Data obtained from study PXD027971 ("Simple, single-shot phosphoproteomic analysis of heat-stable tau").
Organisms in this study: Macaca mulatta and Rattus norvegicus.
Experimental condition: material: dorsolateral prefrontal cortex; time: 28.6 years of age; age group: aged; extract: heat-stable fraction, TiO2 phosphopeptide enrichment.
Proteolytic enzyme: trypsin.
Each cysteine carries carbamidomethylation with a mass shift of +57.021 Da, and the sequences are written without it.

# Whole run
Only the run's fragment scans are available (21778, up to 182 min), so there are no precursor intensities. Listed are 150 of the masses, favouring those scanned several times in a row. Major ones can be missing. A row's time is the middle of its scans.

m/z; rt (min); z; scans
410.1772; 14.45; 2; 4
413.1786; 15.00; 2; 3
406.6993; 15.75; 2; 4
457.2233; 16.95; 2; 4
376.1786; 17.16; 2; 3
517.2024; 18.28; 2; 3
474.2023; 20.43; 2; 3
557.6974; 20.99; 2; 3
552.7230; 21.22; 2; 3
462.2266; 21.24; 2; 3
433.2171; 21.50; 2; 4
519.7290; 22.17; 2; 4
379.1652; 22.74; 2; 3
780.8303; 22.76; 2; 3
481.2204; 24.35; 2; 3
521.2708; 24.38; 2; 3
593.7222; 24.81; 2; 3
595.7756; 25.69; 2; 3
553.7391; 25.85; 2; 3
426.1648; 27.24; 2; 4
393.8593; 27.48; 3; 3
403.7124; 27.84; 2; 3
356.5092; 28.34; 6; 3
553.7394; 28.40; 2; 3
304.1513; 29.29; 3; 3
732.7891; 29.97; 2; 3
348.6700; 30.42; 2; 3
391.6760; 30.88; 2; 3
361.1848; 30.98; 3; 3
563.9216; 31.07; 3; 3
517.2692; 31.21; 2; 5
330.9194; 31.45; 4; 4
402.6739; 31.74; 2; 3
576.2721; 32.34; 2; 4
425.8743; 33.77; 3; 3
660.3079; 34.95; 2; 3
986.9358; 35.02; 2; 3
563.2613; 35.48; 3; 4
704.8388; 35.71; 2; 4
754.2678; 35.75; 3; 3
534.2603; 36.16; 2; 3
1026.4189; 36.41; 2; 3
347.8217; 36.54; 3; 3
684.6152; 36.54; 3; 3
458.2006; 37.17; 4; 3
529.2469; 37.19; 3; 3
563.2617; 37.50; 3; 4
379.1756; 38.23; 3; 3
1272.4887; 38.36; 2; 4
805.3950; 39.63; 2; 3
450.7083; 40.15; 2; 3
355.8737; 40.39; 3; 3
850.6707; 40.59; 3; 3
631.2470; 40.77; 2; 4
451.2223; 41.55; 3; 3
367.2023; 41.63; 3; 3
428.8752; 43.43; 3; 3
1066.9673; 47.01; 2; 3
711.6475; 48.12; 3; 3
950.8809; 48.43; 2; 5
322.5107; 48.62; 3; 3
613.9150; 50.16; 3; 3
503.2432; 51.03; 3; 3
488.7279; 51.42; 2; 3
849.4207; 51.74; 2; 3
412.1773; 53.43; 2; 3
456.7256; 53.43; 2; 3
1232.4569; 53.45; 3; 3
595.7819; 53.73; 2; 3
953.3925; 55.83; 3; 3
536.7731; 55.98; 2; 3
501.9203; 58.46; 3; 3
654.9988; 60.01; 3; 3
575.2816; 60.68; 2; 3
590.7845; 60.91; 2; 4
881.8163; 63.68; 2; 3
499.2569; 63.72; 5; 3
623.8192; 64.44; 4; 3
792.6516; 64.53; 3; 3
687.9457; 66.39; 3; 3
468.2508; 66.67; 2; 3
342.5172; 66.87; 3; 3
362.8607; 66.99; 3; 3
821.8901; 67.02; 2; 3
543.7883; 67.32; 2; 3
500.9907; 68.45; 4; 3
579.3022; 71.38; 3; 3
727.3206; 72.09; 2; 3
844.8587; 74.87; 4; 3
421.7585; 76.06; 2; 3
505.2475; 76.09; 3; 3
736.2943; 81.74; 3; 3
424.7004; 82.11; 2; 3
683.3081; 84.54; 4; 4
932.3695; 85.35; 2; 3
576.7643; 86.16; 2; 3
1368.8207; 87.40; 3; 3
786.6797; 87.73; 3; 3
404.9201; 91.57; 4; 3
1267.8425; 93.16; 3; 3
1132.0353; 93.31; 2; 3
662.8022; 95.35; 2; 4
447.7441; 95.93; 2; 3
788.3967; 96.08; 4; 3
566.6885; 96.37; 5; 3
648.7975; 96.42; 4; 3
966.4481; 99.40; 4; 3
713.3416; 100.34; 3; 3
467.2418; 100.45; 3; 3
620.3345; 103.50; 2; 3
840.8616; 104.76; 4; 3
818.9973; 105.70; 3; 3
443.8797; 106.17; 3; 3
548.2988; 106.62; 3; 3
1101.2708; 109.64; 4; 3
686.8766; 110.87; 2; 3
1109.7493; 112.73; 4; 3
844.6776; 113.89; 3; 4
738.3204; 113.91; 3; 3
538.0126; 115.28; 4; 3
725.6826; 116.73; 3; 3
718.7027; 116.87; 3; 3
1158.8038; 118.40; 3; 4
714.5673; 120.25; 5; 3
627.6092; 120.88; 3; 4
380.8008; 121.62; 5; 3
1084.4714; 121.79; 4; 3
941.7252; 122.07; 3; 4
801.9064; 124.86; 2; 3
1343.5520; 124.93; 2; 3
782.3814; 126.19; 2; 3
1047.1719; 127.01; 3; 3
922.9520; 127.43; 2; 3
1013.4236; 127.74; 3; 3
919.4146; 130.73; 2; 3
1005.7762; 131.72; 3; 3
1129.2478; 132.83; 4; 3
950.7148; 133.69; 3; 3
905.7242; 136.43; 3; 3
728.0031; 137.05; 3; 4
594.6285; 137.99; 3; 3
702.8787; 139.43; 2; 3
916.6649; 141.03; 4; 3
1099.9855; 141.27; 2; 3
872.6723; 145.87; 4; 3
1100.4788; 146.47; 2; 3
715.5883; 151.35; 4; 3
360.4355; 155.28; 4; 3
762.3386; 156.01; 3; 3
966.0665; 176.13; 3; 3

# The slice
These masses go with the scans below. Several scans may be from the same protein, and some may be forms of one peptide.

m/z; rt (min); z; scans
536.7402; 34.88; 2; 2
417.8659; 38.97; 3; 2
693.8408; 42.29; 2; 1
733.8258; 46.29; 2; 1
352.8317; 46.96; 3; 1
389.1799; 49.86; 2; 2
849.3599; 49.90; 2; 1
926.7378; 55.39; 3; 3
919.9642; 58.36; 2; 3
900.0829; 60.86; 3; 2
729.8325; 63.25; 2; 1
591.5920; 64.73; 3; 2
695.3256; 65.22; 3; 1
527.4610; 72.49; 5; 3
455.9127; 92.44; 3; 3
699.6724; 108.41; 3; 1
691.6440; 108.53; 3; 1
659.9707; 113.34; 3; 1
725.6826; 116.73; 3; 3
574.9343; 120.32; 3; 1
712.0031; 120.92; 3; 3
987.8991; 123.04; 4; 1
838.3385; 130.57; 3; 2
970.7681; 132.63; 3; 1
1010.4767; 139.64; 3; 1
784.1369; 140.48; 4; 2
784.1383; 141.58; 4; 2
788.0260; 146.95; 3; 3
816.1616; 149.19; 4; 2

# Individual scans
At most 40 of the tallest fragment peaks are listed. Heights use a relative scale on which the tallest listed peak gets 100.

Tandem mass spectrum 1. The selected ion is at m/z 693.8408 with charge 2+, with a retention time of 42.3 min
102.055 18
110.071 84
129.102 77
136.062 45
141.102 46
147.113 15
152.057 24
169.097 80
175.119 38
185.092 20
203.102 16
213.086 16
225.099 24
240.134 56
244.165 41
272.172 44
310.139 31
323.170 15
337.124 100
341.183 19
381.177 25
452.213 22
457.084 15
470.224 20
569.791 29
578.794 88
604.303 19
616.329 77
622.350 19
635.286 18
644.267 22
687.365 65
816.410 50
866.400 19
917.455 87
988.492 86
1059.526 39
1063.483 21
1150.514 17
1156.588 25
Marked peaks: 102.055 [a1], 129.102 [y1-H2O], 141.102 [int. PA-CO], 147.113 [y1], 169.097 [int. PA], 185.092 [int. PS], 203.102 [a2], 213.086 [b2-H2O], 240.134 [int. PAA], 244.165 [y2], 310.139 [b3-H2O], 341.183 [int. TPAA], 381.177 [b4-H2O], 452.213 [b5-H2O], 470.224 [b5], 569.791 [y12-H2O(2+)], 578.794 [y12(2+)], 616.329 [y6], 687.365 [y7], 816.410 [y8], 917.455 [y9], 988.492 [y10], 1059.526 [y11], 1156.588 [y12]
Leading candidate: ETPAATEAPSSTPK
Conf.: very strong, 99%
Alternatives: none in contention
Source protein: Brain abundant membrane attached signal protein 1 (BASP1, H9ERL9)

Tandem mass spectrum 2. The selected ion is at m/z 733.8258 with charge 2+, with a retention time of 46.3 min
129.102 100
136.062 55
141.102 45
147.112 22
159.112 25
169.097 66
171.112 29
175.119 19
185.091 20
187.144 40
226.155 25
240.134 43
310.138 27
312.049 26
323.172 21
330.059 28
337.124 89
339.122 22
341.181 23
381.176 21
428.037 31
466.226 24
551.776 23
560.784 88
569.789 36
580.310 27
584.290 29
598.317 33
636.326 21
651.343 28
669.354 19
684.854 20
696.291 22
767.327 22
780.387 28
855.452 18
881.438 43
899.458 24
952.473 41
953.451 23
Marked peaks: 129.102 [y1-H2O], 147.112 [y1], 226.155 [y2-H2O], 310.138 [b3-H2O], 381.176 [b4-H2O], 569.789 [y12-H3PO4(2+)], 598.317 [y6-H3PO4], 669.354 [y7-H3PO4], 696.291 [y6], 767.327 [y7], 899.458 [y9-H3PO4]
Leading candidate: ETPAATEAPSST[+79.9663]PK
Conf.: weak, 40%
Alternatives: ETPAATEAPSS[+79.9663]TPK (very weak, 25%); ETPAATEAPS[+79.9663]STPK (very weak, 20%)
Same sequence; the site is what is uncertain.
Source protein: Brain abundant membrane attached signal protein 1 (BASP1, H9ERL9)

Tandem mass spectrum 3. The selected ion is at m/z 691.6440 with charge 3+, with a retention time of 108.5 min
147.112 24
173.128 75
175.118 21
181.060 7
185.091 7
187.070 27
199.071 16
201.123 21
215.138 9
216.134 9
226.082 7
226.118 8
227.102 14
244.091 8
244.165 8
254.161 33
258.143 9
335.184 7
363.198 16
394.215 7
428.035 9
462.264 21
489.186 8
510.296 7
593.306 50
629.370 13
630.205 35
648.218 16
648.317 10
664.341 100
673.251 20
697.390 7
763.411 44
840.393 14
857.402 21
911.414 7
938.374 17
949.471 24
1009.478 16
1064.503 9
Marked peaks: 173.128 [int. VT-CO], 175.118 [y1], 187.070 [int. GE], 201.123 [int. VT], 244.091 [int. ADG], 254.161 [b2], 363.198 [y3], 394.215 [b4-H3PO4], 462.264 [y4], 593.306 [y5], 664.341 [y6], 763.411 [y7], 840.393 [b8-H3PO4], 857.402 [b17-H3PO4(2+)], 938.374 [b8], 949.471 [y9], 1064.503 [y10]
Leading candidate: RPAS[+79.9663]PYGEADGEVAMVTSR
Conf.: very strong, 98%
Alternatives: none in contention
Source protein: SRY-box transcription factor 5 (SOX5, A0A1D5R0L9)

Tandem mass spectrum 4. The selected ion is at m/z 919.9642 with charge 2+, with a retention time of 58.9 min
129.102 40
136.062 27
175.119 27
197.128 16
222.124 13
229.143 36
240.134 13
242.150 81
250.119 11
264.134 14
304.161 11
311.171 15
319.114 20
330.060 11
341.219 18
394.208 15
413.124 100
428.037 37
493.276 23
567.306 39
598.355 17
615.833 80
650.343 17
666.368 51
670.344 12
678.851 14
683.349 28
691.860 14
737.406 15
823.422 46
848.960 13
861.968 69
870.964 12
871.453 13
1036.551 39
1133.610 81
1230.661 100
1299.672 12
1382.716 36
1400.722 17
Marked peaks: 175.119 [y1], 242.150 [b3], 304.161 [y2], 341.219 [b4], 567.306 [y10(2+)], 615.833 [y11(2+)], 650.343 [y12-H3PO4(2+)], 666.368 [y5], 737.406 [y6], 1036.551 [y9], 1133.610 [y10], 1230.661 [y11], 1299.672 [y12-H3PO4], 1400.722 [y13-H3PO4]
Leading candidate: AAVVTS[+79.9663]PPPTTAPHKER
Conf.: very strong, 99%
Alternatives: none in contention
Source protein: Alpha-adducin (ADD1, G7MFT4)

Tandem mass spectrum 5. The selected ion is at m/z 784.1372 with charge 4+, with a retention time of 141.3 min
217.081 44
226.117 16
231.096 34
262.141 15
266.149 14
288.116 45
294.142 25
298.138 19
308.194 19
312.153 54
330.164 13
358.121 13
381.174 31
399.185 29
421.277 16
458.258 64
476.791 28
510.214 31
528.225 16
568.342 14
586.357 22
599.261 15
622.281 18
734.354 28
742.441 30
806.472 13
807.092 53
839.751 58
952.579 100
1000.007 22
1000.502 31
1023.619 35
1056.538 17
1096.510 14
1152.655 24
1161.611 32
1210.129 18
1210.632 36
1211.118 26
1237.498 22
Marked peaks: 217.081 [int. SE], 231.096 [b2], 262.141 [y2], 266.149 [int. APP], 288.116 [int. SEA], 298.138 [int. EAP], 308.194 [int. PPL], 312.153 [b3-H2O], 330.164 [b3], 399.185 [b4-H2O], 421.277 [int. PPLL], 458.258 [y4], 476.791 [y9(2+)], 528.225 [b5-H2O], 568.342 [y5-H2O], 586.357 [y5], 599.261 [b6-H2O], 742.441 [y7], 839.751 [y22(3+)], 952.579 [y9], 1000.007 [y18-H3PO4(2+)], 1000.502 [y18-H3PO4(2+) iso1], 1023.619 [y10], 1056.538 [y19-H3PO4(2+)], 1096.510 [y19-H2O(2+)], 1152.655 [y11], 1161.611 [y21-H3PO4(2+)], 1210.129 [y22-H3PO4(2+)], 1210.632 [y22-H3PO4(2+) iso1]
Leading candidate: ETVSEAPPLLFS[+79.9663]DEEEKEAPLGVKPVDK
Conf.: strong, 90%
Alternatives: none in contention
Source protein: WASH complex subunit FAM21A (FAM21A, H9Z8S6)

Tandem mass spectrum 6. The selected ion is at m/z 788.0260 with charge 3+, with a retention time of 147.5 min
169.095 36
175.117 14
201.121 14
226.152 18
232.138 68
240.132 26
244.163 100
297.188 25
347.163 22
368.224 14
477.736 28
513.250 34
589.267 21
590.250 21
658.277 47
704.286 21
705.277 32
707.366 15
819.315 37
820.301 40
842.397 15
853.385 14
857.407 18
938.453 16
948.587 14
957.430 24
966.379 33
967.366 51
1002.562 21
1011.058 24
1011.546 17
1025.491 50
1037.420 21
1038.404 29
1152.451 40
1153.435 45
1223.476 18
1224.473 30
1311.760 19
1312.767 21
Marked peaks: 169.095 [b2], 175.117 [y1], 226.152 [int. KP], 232.138 [y2], 240.132 [b3], 297.188 [int. PAK], 347.163 [y3], 368.224 [b4], 513.250 [b11(2+)], 590.250 [y5], 705.277 [y6], 820.301 [y7], 967.366 [y8], 1025.491 [b11], 1038.404 [y9], 1153.435 [y10], 1224.473 [y11]
Leading candidate: APAKPPGSGFDLADAFDDQDN[+0.9840]GR
Conf.: very strong, 99%
Alternatives: none in contention
Source protein: CD99 antigen-like protein 2 (CD99L2, F6TXJ6)

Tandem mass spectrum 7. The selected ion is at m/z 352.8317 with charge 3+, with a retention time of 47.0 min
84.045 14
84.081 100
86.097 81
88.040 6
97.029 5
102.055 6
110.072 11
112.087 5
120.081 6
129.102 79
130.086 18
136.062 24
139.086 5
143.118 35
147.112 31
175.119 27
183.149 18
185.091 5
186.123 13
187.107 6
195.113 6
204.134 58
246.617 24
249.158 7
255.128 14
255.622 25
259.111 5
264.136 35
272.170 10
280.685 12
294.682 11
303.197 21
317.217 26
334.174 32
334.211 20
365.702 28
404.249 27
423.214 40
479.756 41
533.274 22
Marked peaks: 84.045 [imm. E-H2O], 84.081 [imm. K-NH3], 86.097 [imm. L/I], 102.055 [imm. E], 129.102 [y1-H2O], 130.086 [y1-NH3], 147.112 [y1], 186.123 [y2-H2O], 187.107 [y2-NH3], 204.134 [y2], 317.217 [y3], 404.249 [y4]
Leading candidate: KMES[+79.9663]PSLGK
Conf.: very strong, 98%
Alternatives: none in contention
Source protein: G protein regulated inducer of neurite outgrowth 1 (GPRIN1, F6Z5B6)

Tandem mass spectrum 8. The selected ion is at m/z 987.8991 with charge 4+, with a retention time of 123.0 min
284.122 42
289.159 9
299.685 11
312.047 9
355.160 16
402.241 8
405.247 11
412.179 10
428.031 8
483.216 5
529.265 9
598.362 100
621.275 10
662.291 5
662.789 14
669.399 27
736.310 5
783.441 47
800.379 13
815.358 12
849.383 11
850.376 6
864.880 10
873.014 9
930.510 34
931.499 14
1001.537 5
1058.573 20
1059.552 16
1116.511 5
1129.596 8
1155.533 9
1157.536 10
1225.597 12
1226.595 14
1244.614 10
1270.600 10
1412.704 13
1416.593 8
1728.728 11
Marked peaks: 284.122 [int. PAD], 289.159 [y2], 299.685 [y5(2+)], 355.160 [int. APAD], 402.241 [y3], 412.179 [int. PADAG], 483.216 [int. PADAGA], 598.362 [y5], 669.399 [y6], 783.441 [y7], 930.510 [y8], 1001.537 [y9], 1058.573 [y10], 1129.596 [y11], 1226.595 [y12-H2O], 1244.614 [y12], 1412.704 [y14]
Leading candidate: GVNFAEEPM[+15.9949]HS[+79.9663]DS[+79.9663]EDGEEEEAAPADAGAFNAPVINR
Conf.: strong, 90%
Alternatives: none in contention
Source protein: Protein kinase cAMP-dependent type II regulatory subunit beta (PRKAR2B, F6Q503)

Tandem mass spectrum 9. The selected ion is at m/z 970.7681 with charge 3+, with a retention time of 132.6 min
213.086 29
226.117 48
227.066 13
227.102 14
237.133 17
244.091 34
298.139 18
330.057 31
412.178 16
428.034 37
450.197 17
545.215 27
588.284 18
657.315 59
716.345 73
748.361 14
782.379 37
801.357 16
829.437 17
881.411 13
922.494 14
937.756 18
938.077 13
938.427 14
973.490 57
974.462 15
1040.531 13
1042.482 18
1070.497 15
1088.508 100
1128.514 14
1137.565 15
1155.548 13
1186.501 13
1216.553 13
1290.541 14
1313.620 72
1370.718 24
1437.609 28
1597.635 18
Marked peaks: 226.117 [int. PQ], 244.091 [int. QD], 588.284 [y6], 657.315 [y14(2+)], 716.345 [y8], 829.437 [y9], 973.490 [y11], 974.462 [b10-H3PO4], 1070.497 [y12-H2O], 1088.508 [y12], 1216.553 [y13], 1290.541 [b12], 1313.620 [y14], 1437.609 [b13], 1597.635 [b14]
Leading candidate: DSS[+79.9663]PPGPRPTAFFCPQDGSLGAGGPAMR
Conf.: weak, 60%
Alternatives: DS[+79.9663]SPPGPRPTAFFCPQDGSLGAGGPAMR (very weak, 25%)
Same sequence; the site is what is uncertain.
Source protein: G protein regulated inducer of neurite outgrowth 1 (GPRIN1, F6Z5B6)

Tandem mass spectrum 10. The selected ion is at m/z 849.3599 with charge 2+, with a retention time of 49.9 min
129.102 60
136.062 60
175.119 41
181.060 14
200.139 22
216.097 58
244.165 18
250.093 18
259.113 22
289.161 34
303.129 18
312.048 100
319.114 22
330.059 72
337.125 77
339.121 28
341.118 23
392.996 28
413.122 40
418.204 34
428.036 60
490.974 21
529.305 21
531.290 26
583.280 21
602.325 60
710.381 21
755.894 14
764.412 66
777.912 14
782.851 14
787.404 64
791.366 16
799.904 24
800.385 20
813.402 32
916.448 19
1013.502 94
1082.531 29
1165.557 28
Marked peaks: 175.119 [y1], 216.097 [b2], 289.161 [y2], 303.129 [b3], 418.204 [y3], 531.290 [y4], 602.325 [y5], 787.404 [y7], 916.448 [y8], 1013.502 [y9]
Leading candidate: SQSNTS[+79.9663]PEGQALENR
Conf.: strong, 95%
Alternatives: none in contention
Source protein: SH3 domain-binding protein 5 (SH3BP5, A0A5F8AAH3)

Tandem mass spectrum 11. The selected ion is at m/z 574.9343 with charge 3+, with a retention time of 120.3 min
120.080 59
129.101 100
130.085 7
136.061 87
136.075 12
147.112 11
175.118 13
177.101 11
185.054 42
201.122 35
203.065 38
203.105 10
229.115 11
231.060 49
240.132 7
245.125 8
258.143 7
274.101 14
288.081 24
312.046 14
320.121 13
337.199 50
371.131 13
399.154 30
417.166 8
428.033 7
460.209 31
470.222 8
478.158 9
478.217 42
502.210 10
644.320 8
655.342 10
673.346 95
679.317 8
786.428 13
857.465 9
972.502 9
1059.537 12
Marked peaks: 120.080 [imm. F], 129.101 [y1-H2O], 130.085 [y1-NH3], 147.112 [y1], 203.065 [a2], 231.060 [b2], 274.101 [int. SDA], 288.081 [b3], 320.121 [int. DGF], 470.222 [int. PDKE], 644.320 [y12(2+)], 655.342 [y6-H2O], 673.346 [y6], 786.428 [y7], 857.465 [y8]
Leading candidate: DDGFDLSDALPDKEGK picked at isotope +1
Conf.: very strong, 99%
Alternatives: none in contention
Source protein: CD99 antigen (EGK_20226, G7NS08)

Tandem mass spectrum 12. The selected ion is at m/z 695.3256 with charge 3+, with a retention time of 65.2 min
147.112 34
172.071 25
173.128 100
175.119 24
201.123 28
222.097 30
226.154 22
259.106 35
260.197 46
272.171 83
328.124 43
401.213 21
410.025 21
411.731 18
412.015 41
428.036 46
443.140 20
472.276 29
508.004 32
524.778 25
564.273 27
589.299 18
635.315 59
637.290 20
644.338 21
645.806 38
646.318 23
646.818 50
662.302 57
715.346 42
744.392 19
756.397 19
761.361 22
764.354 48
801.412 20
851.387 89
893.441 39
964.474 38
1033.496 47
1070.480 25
Marked peaks: 147.112 [y1], 173.128 [a2], 201.123 [b2], 260.197 [y2], 472.276 [y4], 644.338 [y12(2+)], 744.392 [y14(2+)], 801.412 [y15(2+)], 893.441 [y17-H3PO4(2+)]
Leading candidate: TVS[+79.9663]DNSLSNSRGEGKPDLK
Conf.: strong, 90%
Alternatives: none in contention
Source protein: Formin binding protein 1 (FNBP1, A0A1D5Q489)

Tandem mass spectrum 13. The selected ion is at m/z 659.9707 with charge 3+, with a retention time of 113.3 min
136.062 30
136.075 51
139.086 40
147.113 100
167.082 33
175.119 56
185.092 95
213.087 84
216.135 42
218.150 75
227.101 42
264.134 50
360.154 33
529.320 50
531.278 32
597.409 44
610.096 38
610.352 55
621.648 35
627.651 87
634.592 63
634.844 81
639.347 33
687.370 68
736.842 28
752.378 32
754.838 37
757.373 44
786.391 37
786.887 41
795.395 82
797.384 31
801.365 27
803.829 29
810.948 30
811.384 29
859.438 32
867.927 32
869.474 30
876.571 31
Marked peaks: 147.113 [y1], 185.092 [a2], 213.087 [b2], 218.150 [y2], 360.154 [b3], 687.370 [y7], 736.842 [y14-H2O(2+)], 801.365 [y15-NH3(2+)], 869.474 [y9-H3PO4]
Leading candidate: DPFQESGLHLS[+79.9663]PTAAEAK
Conf.: strong, 90%
Alternatives: none in contention
Source protein: Na(+)/H(+) exchange regulatory cofactor NHE-RF (SLC9A3R2, I0FWG8)

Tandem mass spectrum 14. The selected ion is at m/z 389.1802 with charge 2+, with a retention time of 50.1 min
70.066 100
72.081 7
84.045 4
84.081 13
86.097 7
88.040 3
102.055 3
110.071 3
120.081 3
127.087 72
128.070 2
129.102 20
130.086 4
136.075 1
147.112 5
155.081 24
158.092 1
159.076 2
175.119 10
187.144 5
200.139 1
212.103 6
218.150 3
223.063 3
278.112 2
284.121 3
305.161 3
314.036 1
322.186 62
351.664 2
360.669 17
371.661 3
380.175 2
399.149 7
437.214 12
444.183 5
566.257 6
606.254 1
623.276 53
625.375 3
Marked peaks: 70.066 [imm. P], 84.045 [imm. E-H2O], 88.040 [imm. D], 102.055 [imm. E], 120.081 [imm. F], 127.087 [a2], 155.081 [b2], 158.092 [y1-NH3], 175.119 [y1], 212.103 [b3], 284.121 [int. PGE], 305.161 [y2-NH3], 322.186 [y2], 351.664 [y6-H2O(2+)], 360.669 [y6(2+)], 380.175 [prec-H2O(2+)], 399.149 [int. PGED], 437.214 [y3], 566.257 [y4], 606.254 [y5-NH3], 623.276 [y5]
Leading candidate: GPGEDFR
Conf.: very strong, 99%
Alternatives: none in contention
Source protein: Prostaglandin-H2 D-isomerase (EGK_07166, G7NEV6)

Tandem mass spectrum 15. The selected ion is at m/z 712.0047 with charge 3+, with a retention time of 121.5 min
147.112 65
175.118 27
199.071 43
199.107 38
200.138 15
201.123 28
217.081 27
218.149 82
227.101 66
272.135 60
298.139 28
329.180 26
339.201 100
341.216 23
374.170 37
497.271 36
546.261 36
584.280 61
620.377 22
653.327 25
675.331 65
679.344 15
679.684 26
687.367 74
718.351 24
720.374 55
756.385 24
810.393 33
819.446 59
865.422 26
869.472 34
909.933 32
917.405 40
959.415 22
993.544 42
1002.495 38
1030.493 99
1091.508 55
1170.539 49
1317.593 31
Compared with scan 13, this peptide measures about 156.10 Da heavier. Recurring here: that scan's y1, y2 and y7.
Marked peaks: 147.112 [y1], 199.071 [int. ES-H2O], 199.107 [int. PT], 200.138 [y2-H2O], 201.123 [y2-NH3], 217.081 [int. ES], 218.149 [y2], 272.135 [b2], 329.180 [y3-H2O], 584.280 [b10(2+)], 675.331 [b12-H3PO4(2+)], 679.344 [prec-H3PO4(3+)], 679.684 [prec-H3PO4(3+) iso1], 687.367 [y7], 756.385 [y8-H3PO4], 869.472 [y9-H3PO4], 909.933 [b17-H3PO4(2+)], 917.405 [b8], 1002.495 [a9], 1030.493 [b9]
Leading candidate: RDPFQESGLHLS[+79.9663]PTAAEAK
Conf.: strong, 90%
Alternatives: none in contention
Source protein: Na(+)/H(+) exchange regulatory cofactor NHE-RF (SLC9A3R2, I0FWG8)

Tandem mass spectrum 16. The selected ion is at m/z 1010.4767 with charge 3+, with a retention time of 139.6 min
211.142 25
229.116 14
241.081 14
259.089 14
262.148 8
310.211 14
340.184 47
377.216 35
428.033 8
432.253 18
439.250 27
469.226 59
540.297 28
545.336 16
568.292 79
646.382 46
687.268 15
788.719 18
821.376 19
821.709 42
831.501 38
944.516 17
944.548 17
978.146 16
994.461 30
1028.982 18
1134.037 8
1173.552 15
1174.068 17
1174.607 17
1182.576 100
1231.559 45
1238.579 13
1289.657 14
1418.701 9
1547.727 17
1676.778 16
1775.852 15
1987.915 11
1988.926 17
Marked peaks: 211.142 [int. PL], 229.116 [int. VE], 241.081 [int. EE-H2O], 259.089 [int. EE], 262.148 [y2], 310.211 [b3], 340.184 [int. PLE], 432.253 [y4], 439.250 [b4], 469.226 [int. PLEE], 540.297 [a5], 545.336 [y5], 568.292 [b5], 646.382 [y6], 687.268 [int. PPLS[+79.9663]PD], 831.501 [y8], 994.461 [y18(2+)], 1028.982 [y19-H3PO4(2+)], 1134.037 [y21-H3PO4(2+)], 1182.576 [y22-H3PO4(2+)], 1231.559 [y22(2+)], 1289.657 [y12], 1418.701 [y13], 1547.727 [y14], 1676.778 [y15], 1775.852 [y16], 1987.915 [y18], 1988.926 [y18 iso1]
Leading candidate: VPLEEPPLS[+79.9663]PDVEEEDDDLGKTLAVSR
Conf.: very strong, 99%
Alternatives: none in contention
Source protein: Anion exchange protein (SLC4A3, I2CUS0)

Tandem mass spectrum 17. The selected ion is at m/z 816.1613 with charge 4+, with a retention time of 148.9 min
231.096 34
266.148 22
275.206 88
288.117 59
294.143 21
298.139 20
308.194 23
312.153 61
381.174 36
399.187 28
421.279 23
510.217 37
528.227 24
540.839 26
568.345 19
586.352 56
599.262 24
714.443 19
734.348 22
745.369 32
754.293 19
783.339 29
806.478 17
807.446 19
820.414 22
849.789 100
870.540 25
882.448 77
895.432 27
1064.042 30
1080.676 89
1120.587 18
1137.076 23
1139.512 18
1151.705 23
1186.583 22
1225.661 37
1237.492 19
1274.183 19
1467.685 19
Relative to scan 5, this peptide measures about 128.10 Da heavier. Shared peaks include that scan's b2. Shifted by that mass, divided by the ion's charge: scan 5's y4 to 586.352 (y5 here), y5 to 714.443 (y6 here), y7 to 870.540 (y8 here), y9 to 1080.676 (y10 here), y9(2+) to 540.839 (y10(2+) here).
Marked peaks: 231.096 [b2], 266.148 [int. APP], 275.206 [y2], 288.117 [int. SEA], 298.139 [int. EAP], 308.194 [int. PPL], 312.153 [b3-H2O], 399.187 [b4-H2O], 421.279 [int. PPLL], 528.227 [b5-H2O], 540.839 [y10(2+)], 568.345 [y5-H2O], 586.352 [y5], 599.262 [b6-H2O], 714.443 [y6], 870.540 [y8], 882.448 [y23(3+)], 1064.042 [y19-H3PO4(2+)], 1080.676 [y10], 1120.587 [y20-H3PO4(2+)], 1151.705 [y11], 1225.661 [y22-H3PO4(2+)], 1274.183 [y23-H3PO4(2+)]
Leading candidate: ETVSEAPPLLFS[+79.9663]DEEEKEAPLGVKPVDKK
Conf.: strong, 90%
Alternatives: none in contention
Source protein: WASH complex subunit FAM21A (FAM21A, H9Z8S6)

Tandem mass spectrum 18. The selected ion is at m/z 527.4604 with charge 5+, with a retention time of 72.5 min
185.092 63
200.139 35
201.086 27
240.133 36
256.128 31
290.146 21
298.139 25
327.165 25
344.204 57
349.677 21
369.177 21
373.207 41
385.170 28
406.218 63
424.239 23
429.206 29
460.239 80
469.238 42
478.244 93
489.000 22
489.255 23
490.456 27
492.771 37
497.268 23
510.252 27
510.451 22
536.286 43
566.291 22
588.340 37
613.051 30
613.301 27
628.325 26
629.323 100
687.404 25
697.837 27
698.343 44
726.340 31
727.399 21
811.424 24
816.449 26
Marked peaks: no assignments
Leading candidate: no confident match

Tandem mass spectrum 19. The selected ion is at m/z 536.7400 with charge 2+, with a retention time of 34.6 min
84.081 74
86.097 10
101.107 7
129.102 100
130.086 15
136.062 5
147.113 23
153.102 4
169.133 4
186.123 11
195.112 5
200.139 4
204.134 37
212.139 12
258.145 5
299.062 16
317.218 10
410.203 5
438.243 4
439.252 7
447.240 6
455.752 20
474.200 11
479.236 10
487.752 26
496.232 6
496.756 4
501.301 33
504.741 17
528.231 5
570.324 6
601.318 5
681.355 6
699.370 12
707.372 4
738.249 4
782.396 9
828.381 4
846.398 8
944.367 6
Against scan 7, this peptide measures about 15.99 Da heavier. The peaks in common include scan 7's y1, y2 and y3.
Marked peaks: 84.081 [imm. K-NH3], 86.097 [imm. L/I], 101.107 [a1], 129.102 [y1-H2O], 130.086 [y1-NH3], 147.113 [y1], 186.123 [y2-H2O], 204.134 [y2], 212.139 [b2-CH4SO], 258.145 [int. SLG], 317.218 [y3], 474.200 [b4-H3PO4], 487.752 [prec-H3PO4(2+)], 501.301 [y5], 504.741 [prec-CH4SO(2+)], 528.231 [prec-NH3(2+)], 570.324 [y6-H3PO4], 699.370 [y7-H3PO4], 738.249 [b6-H2O], 828.381 [b8-H3PO4], 846.398 [y8-H3PO4], 944.367 [y8]
Leading candidate: KM[+15.9949]ES[+79.9663]PSLGK
Conf.: very strong, 99%
Alternatives: none in contention
Source protein: G protein regulated inducer of neurite outgrowth 1 (GPRIN1, F6Z5B6)

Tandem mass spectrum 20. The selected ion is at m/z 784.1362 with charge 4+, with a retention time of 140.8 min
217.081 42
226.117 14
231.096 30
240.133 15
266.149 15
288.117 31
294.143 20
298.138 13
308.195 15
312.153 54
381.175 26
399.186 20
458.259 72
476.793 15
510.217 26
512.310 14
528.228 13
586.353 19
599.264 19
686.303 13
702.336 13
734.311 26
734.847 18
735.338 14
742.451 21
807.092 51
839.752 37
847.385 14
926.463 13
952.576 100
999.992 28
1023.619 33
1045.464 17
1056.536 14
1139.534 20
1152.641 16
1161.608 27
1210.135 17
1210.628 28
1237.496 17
Same precursor as scan 5. Recurring here: that scan's b2, y4, y5, y9, y9(2+), y10 and y22(3+).
Marked peaks: 217.081 [int. SE], 231.096 [b2], 266.149 [int. APP], 288.117 [int. SEA], 298.138 [int. EAP], 308.195 [int. PPL], 312.153 [b3-H2O], 399.186 [b4-H2O], 458.259 [y4], 476.793 [y9(2+)], 512.310 [y10(2+)], 528.228 [b5-H2O], 586.353 [y5], 599.264 [b6-H2O], 839.752 [y22(3+)], 926.463 [y17-H3PO4(2+)], 952.576 [y9], 999.992 [y18-H3PO4(2+)], 1023.619 [y10], 1056.536 [y19-H3PO4(2+)], 1161.608 [y21-H3PO4(2+)], 1210.135 [y22-H3PO4(2+)], 1210.628 [y22-H3PO4(2+) iso1]
Leading candidate: ETVSEAPPLLFS[+79.9663]DEEEKEAPLGVKPVDK
Conf.: strong, 90%
Alternatives: none in contention
Source protein: WASH complex subunit FAM21A (FAM21A, H9Z8S6)

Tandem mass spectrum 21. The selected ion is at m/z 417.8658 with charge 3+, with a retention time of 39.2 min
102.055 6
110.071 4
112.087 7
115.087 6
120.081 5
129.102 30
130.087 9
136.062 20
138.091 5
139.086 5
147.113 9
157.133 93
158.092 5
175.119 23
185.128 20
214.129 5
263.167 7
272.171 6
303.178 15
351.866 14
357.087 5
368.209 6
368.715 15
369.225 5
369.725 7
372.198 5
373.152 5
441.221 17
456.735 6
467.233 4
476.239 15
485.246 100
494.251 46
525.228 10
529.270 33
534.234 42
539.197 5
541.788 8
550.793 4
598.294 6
Marked peaks: 102.055 [imm. E], 112.087 [imm. R-NH3], 157.133 [a2], 158.092 [y1-NH3], 175.119 [y1], 185.128 [b2], 303.178 [y3], 372.198 [int. GSAR], 456.735 [y9-H3PO4(2+)], 485.246 [y10-H3PO4(2+)], 525.228 [y10-H2O(2+)], 529.270 [y5], 534.234 [y10(2+)], 541.788 [y11-H3PO4(2+)], 598.294 [y6-H3PO4]
Leading candidate: ALGSARS[+79.9663]PEGAR
Conf.: strong, 90%
Alternatives: ALGS[+79.9663]ARSPEGAR (very weak, 10%)
Same sequence; the site is what is uncertain.
Source protein: G protein regulated inducer of neurite outgrowth 1 (GPRIN1, F6Z5B6)

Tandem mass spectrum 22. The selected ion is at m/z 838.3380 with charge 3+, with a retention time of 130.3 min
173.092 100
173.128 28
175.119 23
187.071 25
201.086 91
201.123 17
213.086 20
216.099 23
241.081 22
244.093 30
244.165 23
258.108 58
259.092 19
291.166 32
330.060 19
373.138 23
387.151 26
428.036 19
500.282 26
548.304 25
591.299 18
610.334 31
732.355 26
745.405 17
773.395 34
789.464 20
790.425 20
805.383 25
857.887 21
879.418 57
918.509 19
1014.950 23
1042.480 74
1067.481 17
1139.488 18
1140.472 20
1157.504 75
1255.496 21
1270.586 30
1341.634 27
Marked peaks: 173.092 [a2], 187.071 [int. EG], 201.086 [b2], 216.099 [int. DQ-CO], 244.093 [int. DQ], 258.108 [b3], 291.166 [y3], 373.138 [int. EDQ], 387.151 [b4], 548.304 [y5], 732.355 [y7-H3PO4], 879.418 [y8-H3PO4], 1014.950 [y17-H3PO4(2+)], 1042.480 [y9-H3PO4], 1157.504 [y10-H3PO4], 1255.496 [y10], 1270.586 [y11-H3PO4], 1341.634 [y12-H3PO4]
Leading candidate: AEGEWEDQEALDYFS[+79.9663]DKESGK
Conf.: very strong, 98%
Alternatives: none in contention
Source protein: BCL2 associated transcription factor 1 (BCLAF1, H9G2F9)

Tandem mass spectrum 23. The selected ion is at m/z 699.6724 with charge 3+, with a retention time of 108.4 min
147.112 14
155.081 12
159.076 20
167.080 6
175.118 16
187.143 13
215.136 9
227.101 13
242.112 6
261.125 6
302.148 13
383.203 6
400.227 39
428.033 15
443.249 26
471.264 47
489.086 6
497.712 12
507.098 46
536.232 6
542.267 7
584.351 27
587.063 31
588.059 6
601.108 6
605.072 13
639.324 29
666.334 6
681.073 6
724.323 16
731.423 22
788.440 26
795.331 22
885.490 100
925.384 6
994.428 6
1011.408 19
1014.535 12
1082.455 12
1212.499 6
Marked peaks: 155.081 [int. PG], 159.076 [int. SA], 175.118 [y1], 227.101 [int. EP], 302.148 [int. PGF], 383.203 [y4-NH3], 400.227 [y4], 443.249 [y9(2+)], 471.264 [y5], 497.712 [b9-H2O(2+)], 584.351 [y6], 724.323 [b6], 731.423 [y7], 788.440 [y8], 885.490 [y9], 994.428 [b9-H2O], 1014.535 [y10], 1212.499 [b11]
Leading candidate: KTS[+79.9663]LDVSNSAEPGFLAPGAR
Conf.: weak, 50%
Alternatives: KT[+79.9663]SLDVSNSAEPGFLAPGAR (very weak, 35%); KTSLDVS[+79.9663]NSAEPGFLAPGAR (very weak, 5%)
Same sequence; the site is what is uncertain.
Source protein: Neuron navigator 1 (NAV1, A0A1D5QAQ3)

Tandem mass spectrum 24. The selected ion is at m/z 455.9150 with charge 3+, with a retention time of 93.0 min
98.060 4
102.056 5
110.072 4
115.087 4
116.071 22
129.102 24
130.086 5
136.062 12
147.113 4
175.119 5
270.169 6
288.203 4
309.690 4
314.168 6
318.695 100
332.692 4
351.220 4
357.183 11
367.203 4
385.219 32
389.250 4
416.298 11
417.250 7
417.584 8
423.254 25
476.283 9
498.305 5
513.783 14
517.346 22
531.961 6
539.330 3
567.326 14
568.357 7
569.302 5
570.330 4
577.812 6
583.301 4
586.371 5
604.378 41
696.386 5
Marked peaks: 129.102 [y1-H2O], 130.086 [y1-NH3], 147.113 [y1], 332.692 [b6-H3PO4(2+)], 351.220 [y6(2+)], 385.219 [b3], 416.298 [y3], 423.254 [prec-H3PO4(3+)], 498.305 [b4], 517.346 [y4], 567.326 [b5-H3PO4], 586.371 [y5-H2O], 604.378 [y5]
Leading candidate: RIDIS[+79.9663]PSTLRK
Conf.: very strong, 98%
Alternatives: none in contention
Source protein: BCL2 associated transcription factor 1 (BCLAF1, H9G2F9)

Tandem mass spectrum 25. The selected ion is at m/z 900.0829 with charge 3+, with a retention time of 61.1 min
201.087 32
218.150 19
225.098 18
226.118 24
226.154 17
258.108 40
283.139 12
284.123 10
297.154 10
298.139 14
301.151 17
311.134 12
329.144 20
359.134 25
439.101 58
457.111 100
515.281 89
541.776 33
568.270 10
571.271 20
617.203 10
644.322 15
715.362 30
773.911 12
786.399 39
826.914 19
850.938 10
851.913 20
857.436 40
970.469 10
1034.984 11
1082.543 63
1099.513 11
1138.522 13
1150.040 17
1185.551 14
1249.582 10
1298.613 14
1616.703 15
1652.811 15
Marked peaks: 201.087 [b2], 218.150 [y2], 226.118 [int. PQ], 226.154 [int. PK], 258.108 [b3], 297.154 [int. PQA], 298.139 [int. AEP], 301.151 [a4], 311.134 [b4-H2O], 329.144 [b4], 515.281 [y5], 541.776 [y11(2+)], 568.270 [int. PQAAAE], 571.271 [int. PKESE], 644.322 [y6], 715.362 [y7], 786.399 [y8], 826.914 [y16(2+)], 857.436 [y9], 970.469 [y19(2+)], 1034.984 [y20(2+)], 1082.543 [y11], 1099.513 [y21(2+)], 1150.040 [y22(2+)], 1185.551 [y23(2+)], 1249.582 [y25(2+)], 1298.613 [y13], 1616.703 [b16], 1652.811 [y16]
Leading candidate: AEGAATEEEGTPKESEPQAAAEPAEAK
Conf.: very strong, 99%
Alternatives: none in contention
Source protein: Brain abundant membrane attached signal protein 1 (BASP1, H9ERL9)

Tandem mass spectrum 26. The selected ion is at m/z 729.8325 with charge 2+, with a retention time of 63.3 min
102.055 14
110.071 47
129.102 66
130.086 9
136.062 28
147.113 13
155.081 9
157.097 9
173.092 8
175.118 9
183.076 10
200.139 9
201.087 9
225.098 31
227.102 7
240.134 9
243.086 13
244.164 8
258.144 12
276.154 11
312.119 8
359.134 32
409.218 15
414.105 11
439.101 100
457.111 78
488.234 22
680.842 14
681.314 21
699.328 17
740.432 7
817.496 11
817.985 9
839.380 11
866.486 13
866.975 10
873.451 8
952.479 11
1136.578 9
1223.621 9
Marked peaks: 102.055 [imm. E], 110.071 [imm. H], 129.102 [y1-H2O], 130.086 [y1-NH3], 147.113 [y1], 225.098 [b2], 258.144 [y2-H2O], 276.154 [y2], 409.218 [b4], 488.234 [y4], 680.842 [prec-H3PO4(2+)], 681.314 [y6-H2O], 699.328 [y6], 839.380 [b8-H2O], 873.451 [b9-H3PO4], 952.479 [y9-H3PO4], 1223.621 [y12-H3PO4]
Leading candidate: HSAILAS[+79.9663]PNPDEK
Conf.: very strong, 99%
Alternatives: none in contention
Source protein: Syntaxin-1A (Stx1a, P32851, Rattus norvegicus)

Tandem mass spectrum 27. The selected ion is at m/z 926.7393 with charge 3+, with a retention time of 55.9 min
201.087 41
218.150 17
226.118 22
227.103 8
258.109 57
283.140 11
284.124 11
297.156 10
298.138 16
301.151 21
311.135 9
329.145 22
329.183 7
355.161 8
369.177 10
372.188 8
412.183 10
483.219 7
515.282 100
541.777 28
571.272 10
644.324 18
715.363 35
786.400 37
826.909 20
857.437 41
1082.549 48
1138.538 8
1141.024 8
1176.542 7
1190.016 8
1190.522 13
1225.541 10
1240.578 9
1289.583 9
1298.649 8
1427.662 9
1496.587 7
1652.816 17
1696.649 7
Relative to scan 25, the neutral mass is about 79.97 Da heavier. The peaks in common include scan 25's y6, y7, y8, y9, y11, y11(2+), y16 and y16(2+). Moved by the same mass, divided by the ion's charge: that scan's b16 to 1696.649, y22(2+) to 1190.016, y23(2+) to 1225.541.
Marked peaks: 201.087 [b2], 218.150 [y2], 226.118 [int. PQ], 227.103 [int. EP], 258.109 [b3], 297.156 [int. PQA], 298.138 [int. AEP], 301.151 [a4], 311.135 [b4-H2O], 329.145 [b4], 329.183 [y3-H2O], 355.161 [int. EPQ], 369.177 [int. AAEP], 483.219 [b6-H2O], 515.282 [y5], 541.777 [y11(2+)], 571.272 [int. PKESE], 644.324 [y6], 715.363 [y7], 786.400 [y8], 826.909 [y16(2+)], 857.437 [y9], 1082.549 [y11], 1141.024 [y22-H3PO4(2+)], 1176.542 [y23-H3PO4(2+)], 1190.016 [y22(2+)], 1190.522 [y22(2+) iso1], 1225.541 [y23(2+)], 1240.578 [y25-H3PO4(2+)], 1427.662 [y14], 1652.816 [y16], 1696.649 [b16]
Leading candidate: AEGAATEEEGT[+79.9663]PKESEPQAAAEPAEAK
Conf.: moderate, 70%
Alternatives: AEGAAT[+79.9663]EEEGTPKESEPQAAAEPAEAK (very weak, 30%)
Same sequence; the site is what is uncertain.
Source protein: Brain abundant membrane attached signal protein 1 (BASP1, H9ERL9)

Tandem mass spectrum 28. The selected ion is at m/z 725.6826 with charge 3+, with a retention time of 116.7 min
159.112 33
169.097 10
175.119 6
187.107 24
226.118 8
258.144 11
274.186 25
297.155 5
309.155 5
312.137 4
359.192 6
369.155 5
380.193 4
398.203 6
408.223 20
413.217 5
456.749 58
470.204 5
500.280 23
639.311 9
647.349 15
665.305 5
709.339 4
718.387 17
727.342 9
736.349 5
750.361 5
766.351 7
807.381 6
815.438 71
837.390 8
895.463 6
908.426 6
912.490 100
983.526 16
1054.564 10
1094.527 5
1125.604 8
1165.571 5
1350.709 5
Marked peaks: 159.112 [a2], 169.097 [b2-H2O], 175.119 [y1], 187.107 [b2], 226.118 [int. PQ], 258.144 [b3], 274.186 [y2], 297.155 [int. PQA], 359.192 [b4], 398.203 [b5-H2O], 408.223 [y7(2+)], 413.217 [int. PPAF], 456.749 [y8(2+)], 500.280 [y4], 639.311 [int. PPAFPE], 647.349 [y5], 718.387 [y6], 727.342 [b8-H3PO4], 815.438 [y7], 895.463 [y8-NH3], 912.490 [y8], 983.526 [y9], 1054.564 [y10], 1094.527 [b12-H3PO4], 1125.604 [y11], 1165.571 [b13-H3PO4], 1350.709 [y13]
Leading candidate: SVATGPMT[+79.9663]PQAAAPPAFPEVR
Conf.: strong, 95%
Alternatives: none in contention
Source protein: G protein regulated inducer of neurite outgrowth 1 (GPRIN1, F6Z5B6)

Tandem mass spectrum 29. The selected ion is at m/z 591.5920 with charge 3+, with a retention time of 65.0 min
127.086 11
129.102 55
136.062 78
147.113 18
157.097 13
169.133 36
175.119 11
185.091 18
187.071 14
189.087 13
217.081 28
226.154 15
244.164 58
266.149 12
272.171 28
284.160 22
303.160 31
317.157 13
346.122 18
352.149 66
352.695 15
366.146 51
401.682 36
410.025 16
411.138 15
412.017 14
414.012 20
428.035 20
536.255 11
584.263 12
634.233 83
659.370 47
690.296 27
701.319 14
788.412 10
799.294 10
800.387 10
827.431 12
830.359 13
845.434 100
Marked peaks: 129.102 [y1-H2O], 147.113 [y1], 226.154 [y2-H2O], 244.164 [y2], 366.146 [b7-H3PO4(2+)], 411.138 [b3], 634.233 [b6-H3PO4], 659.370 [y7], 788.412 [y8], 827.431 [y9-H2O], 830.359 [b8-H3PO4], 845.434 [y9]
Leading candidate: SRS[+79.9663]PGS[+79.9663]PVGEGTGSLPK
Conf.: moderate, 65%
Alternatives: S[+79.9663]RSPGS[+79.9663]PVGEGTGSLPK (very weak, 25%)
Same sequence; the site is what is uncertain.
Source protein: Alpha-adducin (ADD1, G7MFT4)

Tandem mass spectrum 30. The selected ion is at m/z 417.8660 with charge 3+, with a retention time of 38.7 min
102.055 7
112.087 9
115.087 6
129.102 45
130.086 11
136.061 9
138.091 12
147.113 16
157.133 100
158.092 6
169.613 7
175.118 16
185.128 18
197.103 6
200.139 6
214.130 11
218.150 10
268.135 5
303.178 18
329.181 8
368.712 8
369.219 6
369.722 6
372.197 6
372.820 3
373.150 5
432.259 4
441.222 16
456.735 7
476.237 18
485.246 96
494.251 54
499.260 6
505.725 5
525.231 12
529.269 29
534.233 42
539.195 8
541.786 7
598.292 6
Same precursor as scan 21. Recurring here: that scan's b2, y1, y3, y5 and y10(2+).
Marked peaks: 102.055 [imm. E], 112.087 [imm. R-NH3], 157.133 [a2], 158.092 [y1-NH3], 175.118 [y1], 185.128 [b2], 303.178 [y3], 329.181 [b4], 372.197 [int. GSAR], 456.735 [y9-H3PO4(2+)], 485.246 [y10-H3PO4(2+)], 505.725 [y9(2+)], 525.231 [y10-H2O(2+)], 529.269 [y5], 534.233 [y10(2+)], 541.786 [y11-H3PO4(2+)], 598.292 [y6-H3PO4]
Leading candidate: ALGSARS[+79.9663]PEGAR
Conf.: strong, 95%
Alternatives: none in contention
Source protein: G protein regulated inducer of neurite outgrowth 1 (GPRIN1, F6Z5B6)

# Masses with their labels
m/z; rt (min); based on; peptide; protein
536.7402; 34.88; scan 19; KM[+15.9949]ES[+79.9663]PSLGK; GPRIN1
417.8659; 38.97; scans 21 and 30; ALGSARS[+79.9663]PEGAR; GPRIN1
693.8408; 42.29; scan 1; ETPAATEAPSSTPK; BASP1
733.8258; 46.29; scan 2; ETPAATEAPSST[+79.9663]PK (site uncertain); BASP1
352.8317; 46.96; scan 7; KMES[+79.9663]PSLGK; GPRIN1
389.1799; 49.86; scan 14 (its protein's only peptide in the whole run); GPGEDFR; Prostaglandin-H2 D-isomerase (G7NEV6) (rests on one peptide)
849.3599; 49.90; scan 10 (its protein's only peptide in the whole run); SQSNTS[+79.9663]PEGQALENR; SH3BP5 (rests on one peptide)
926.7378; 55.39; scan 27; AEGAATEEEGT[+79.9663]PKESEPQAAAEPAEAK (site uncertain); BASP1
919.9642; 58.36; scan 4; AAVVTS[+79.9663]PPPTTAPHKER; ADD1
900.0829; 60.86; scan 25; AEGAATEEEGTPKESEPQAAAEPAEAK; BASP1
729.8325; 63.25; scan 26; HSAILAS[+79.9663]PNPDEK; Stx1a
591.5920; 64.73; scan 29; SRS[+79.9663]PGS[+79.9663]PVGEGTGSLPK (site uncertain); ADD1
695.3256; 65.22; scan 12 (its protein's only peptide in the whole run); TVS[+79.9663]DNSLSNSRGEGKPDLK; FNBP1 (rests on one peptide)
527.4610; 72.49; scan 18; unknown; -
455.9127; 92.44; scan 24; RIDIS[+79.9663]PSTLRK; BCLAF1
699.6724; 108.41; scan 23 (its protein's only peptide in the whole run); KTS[+79.9663]LDVSNSAEPGFLAPGAR (site uncertain); NAV1 (rests on one peptide)
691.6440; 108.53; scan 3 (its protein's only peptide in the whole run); RPAS[+79.9663]PYGEADGEVAMVTSR; SOX5 (rests on one peptide)
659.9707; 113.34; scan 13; DPFQESGLHLS[+79.9663]PTAAEAK; SLC9A3R2
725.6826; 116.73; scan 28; SVATGPMT[+79.9663]PQAAAPPAFPEVR; GPRIN1
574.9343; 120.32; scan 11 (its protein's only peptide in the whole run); DDGFDLSDALPDKEGK picked at isotope +1; CD99 antigen (G7NS08) (rests on one peptide)
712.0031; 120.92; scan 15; RDPFQESGLHLS[+79.9663]PTAAEAK; SLC9A3R2
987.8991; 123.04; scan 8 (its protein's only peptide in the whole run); GVNFAEEPM[+15.9949]HS[+79.9663]DS[+79.9663]EDGEEEEAAPADAGAFNAPVINR; PRKAR2B (rests on one peptide)
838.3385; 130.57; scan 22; AEGEWEDQEALDYFS[+79.9663]DKESGK; BCLAF1
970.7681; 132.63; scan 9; DSS[+79.9663]PPGPRPTAFFCPQDGSLGAGGPAMR (site uncertain); GPRIN1
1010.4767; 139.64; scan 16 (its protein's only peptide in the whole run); VPLEEPPLS[+79.9663]PDVEEEDDDLGKTLAVSR; SLC4A3 (rests on one peptide)
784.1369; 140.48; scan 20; ETVSEAPPLLFS[+79.9663]DEEEKEAPLGVKPVDK; FAM21A
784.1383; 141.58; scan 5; ETVSEAPPLLFS[+79.9663]DEEEKEAPLGVKPVDK; FAM21A
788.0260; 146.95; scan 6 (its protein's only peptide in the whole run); APAKPPGSGFDLADAFDDQDN[+0.9840]GR; CD99L2 (rests on one peptide)
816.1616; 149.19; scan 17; ETVSEAPPLLFS[+79.9663]DEEEKEAPLGVKPVDKK; FAM21A

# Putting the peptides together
- Scans 1, 2, 25 and 27: 2 peptides of Brain abundant membrane attached signal protein 1 (BASP1, H9ERL9). These scans cover residues 26-52 and 185-198 of its 227 residues.
- Scans 4 and 29: 2 peptides of Alpha-adducin (ADD1, G7MFT4). These scans cover residues 7-23 and 353-369 of its 768 residues.
- Scans 5, 17 and 20: 2 peptides of WASH complex subunit FAM21A (FAM21A, H9Z8S6). These scans cover residues 715-743 of its 1335 residues.
- Scans 7, 9, 19, 21, 28 and 30: 4 peptides of G protein regulated inducer of neurite outgrowth 1 (GPRIN1, F6Z5B6). These scans cover residues 16-43, 651-659, 681-692 and 824-844 of its 962 residues.
- Scans 13 and 15: 2 peptides of Na(+)/H(+) exchange regulatory cofactor NHE-RF (SLC9A3R2, I0FWG8). These scans cover residues 292-310 of its 337 residues.
- Scans 22 and 24: 2 peptides of BCL2 associated transcription factor 1 (BCLAF1, H9G2F9). These scans cover residues 371-391 and 654-664 of its 921 residues.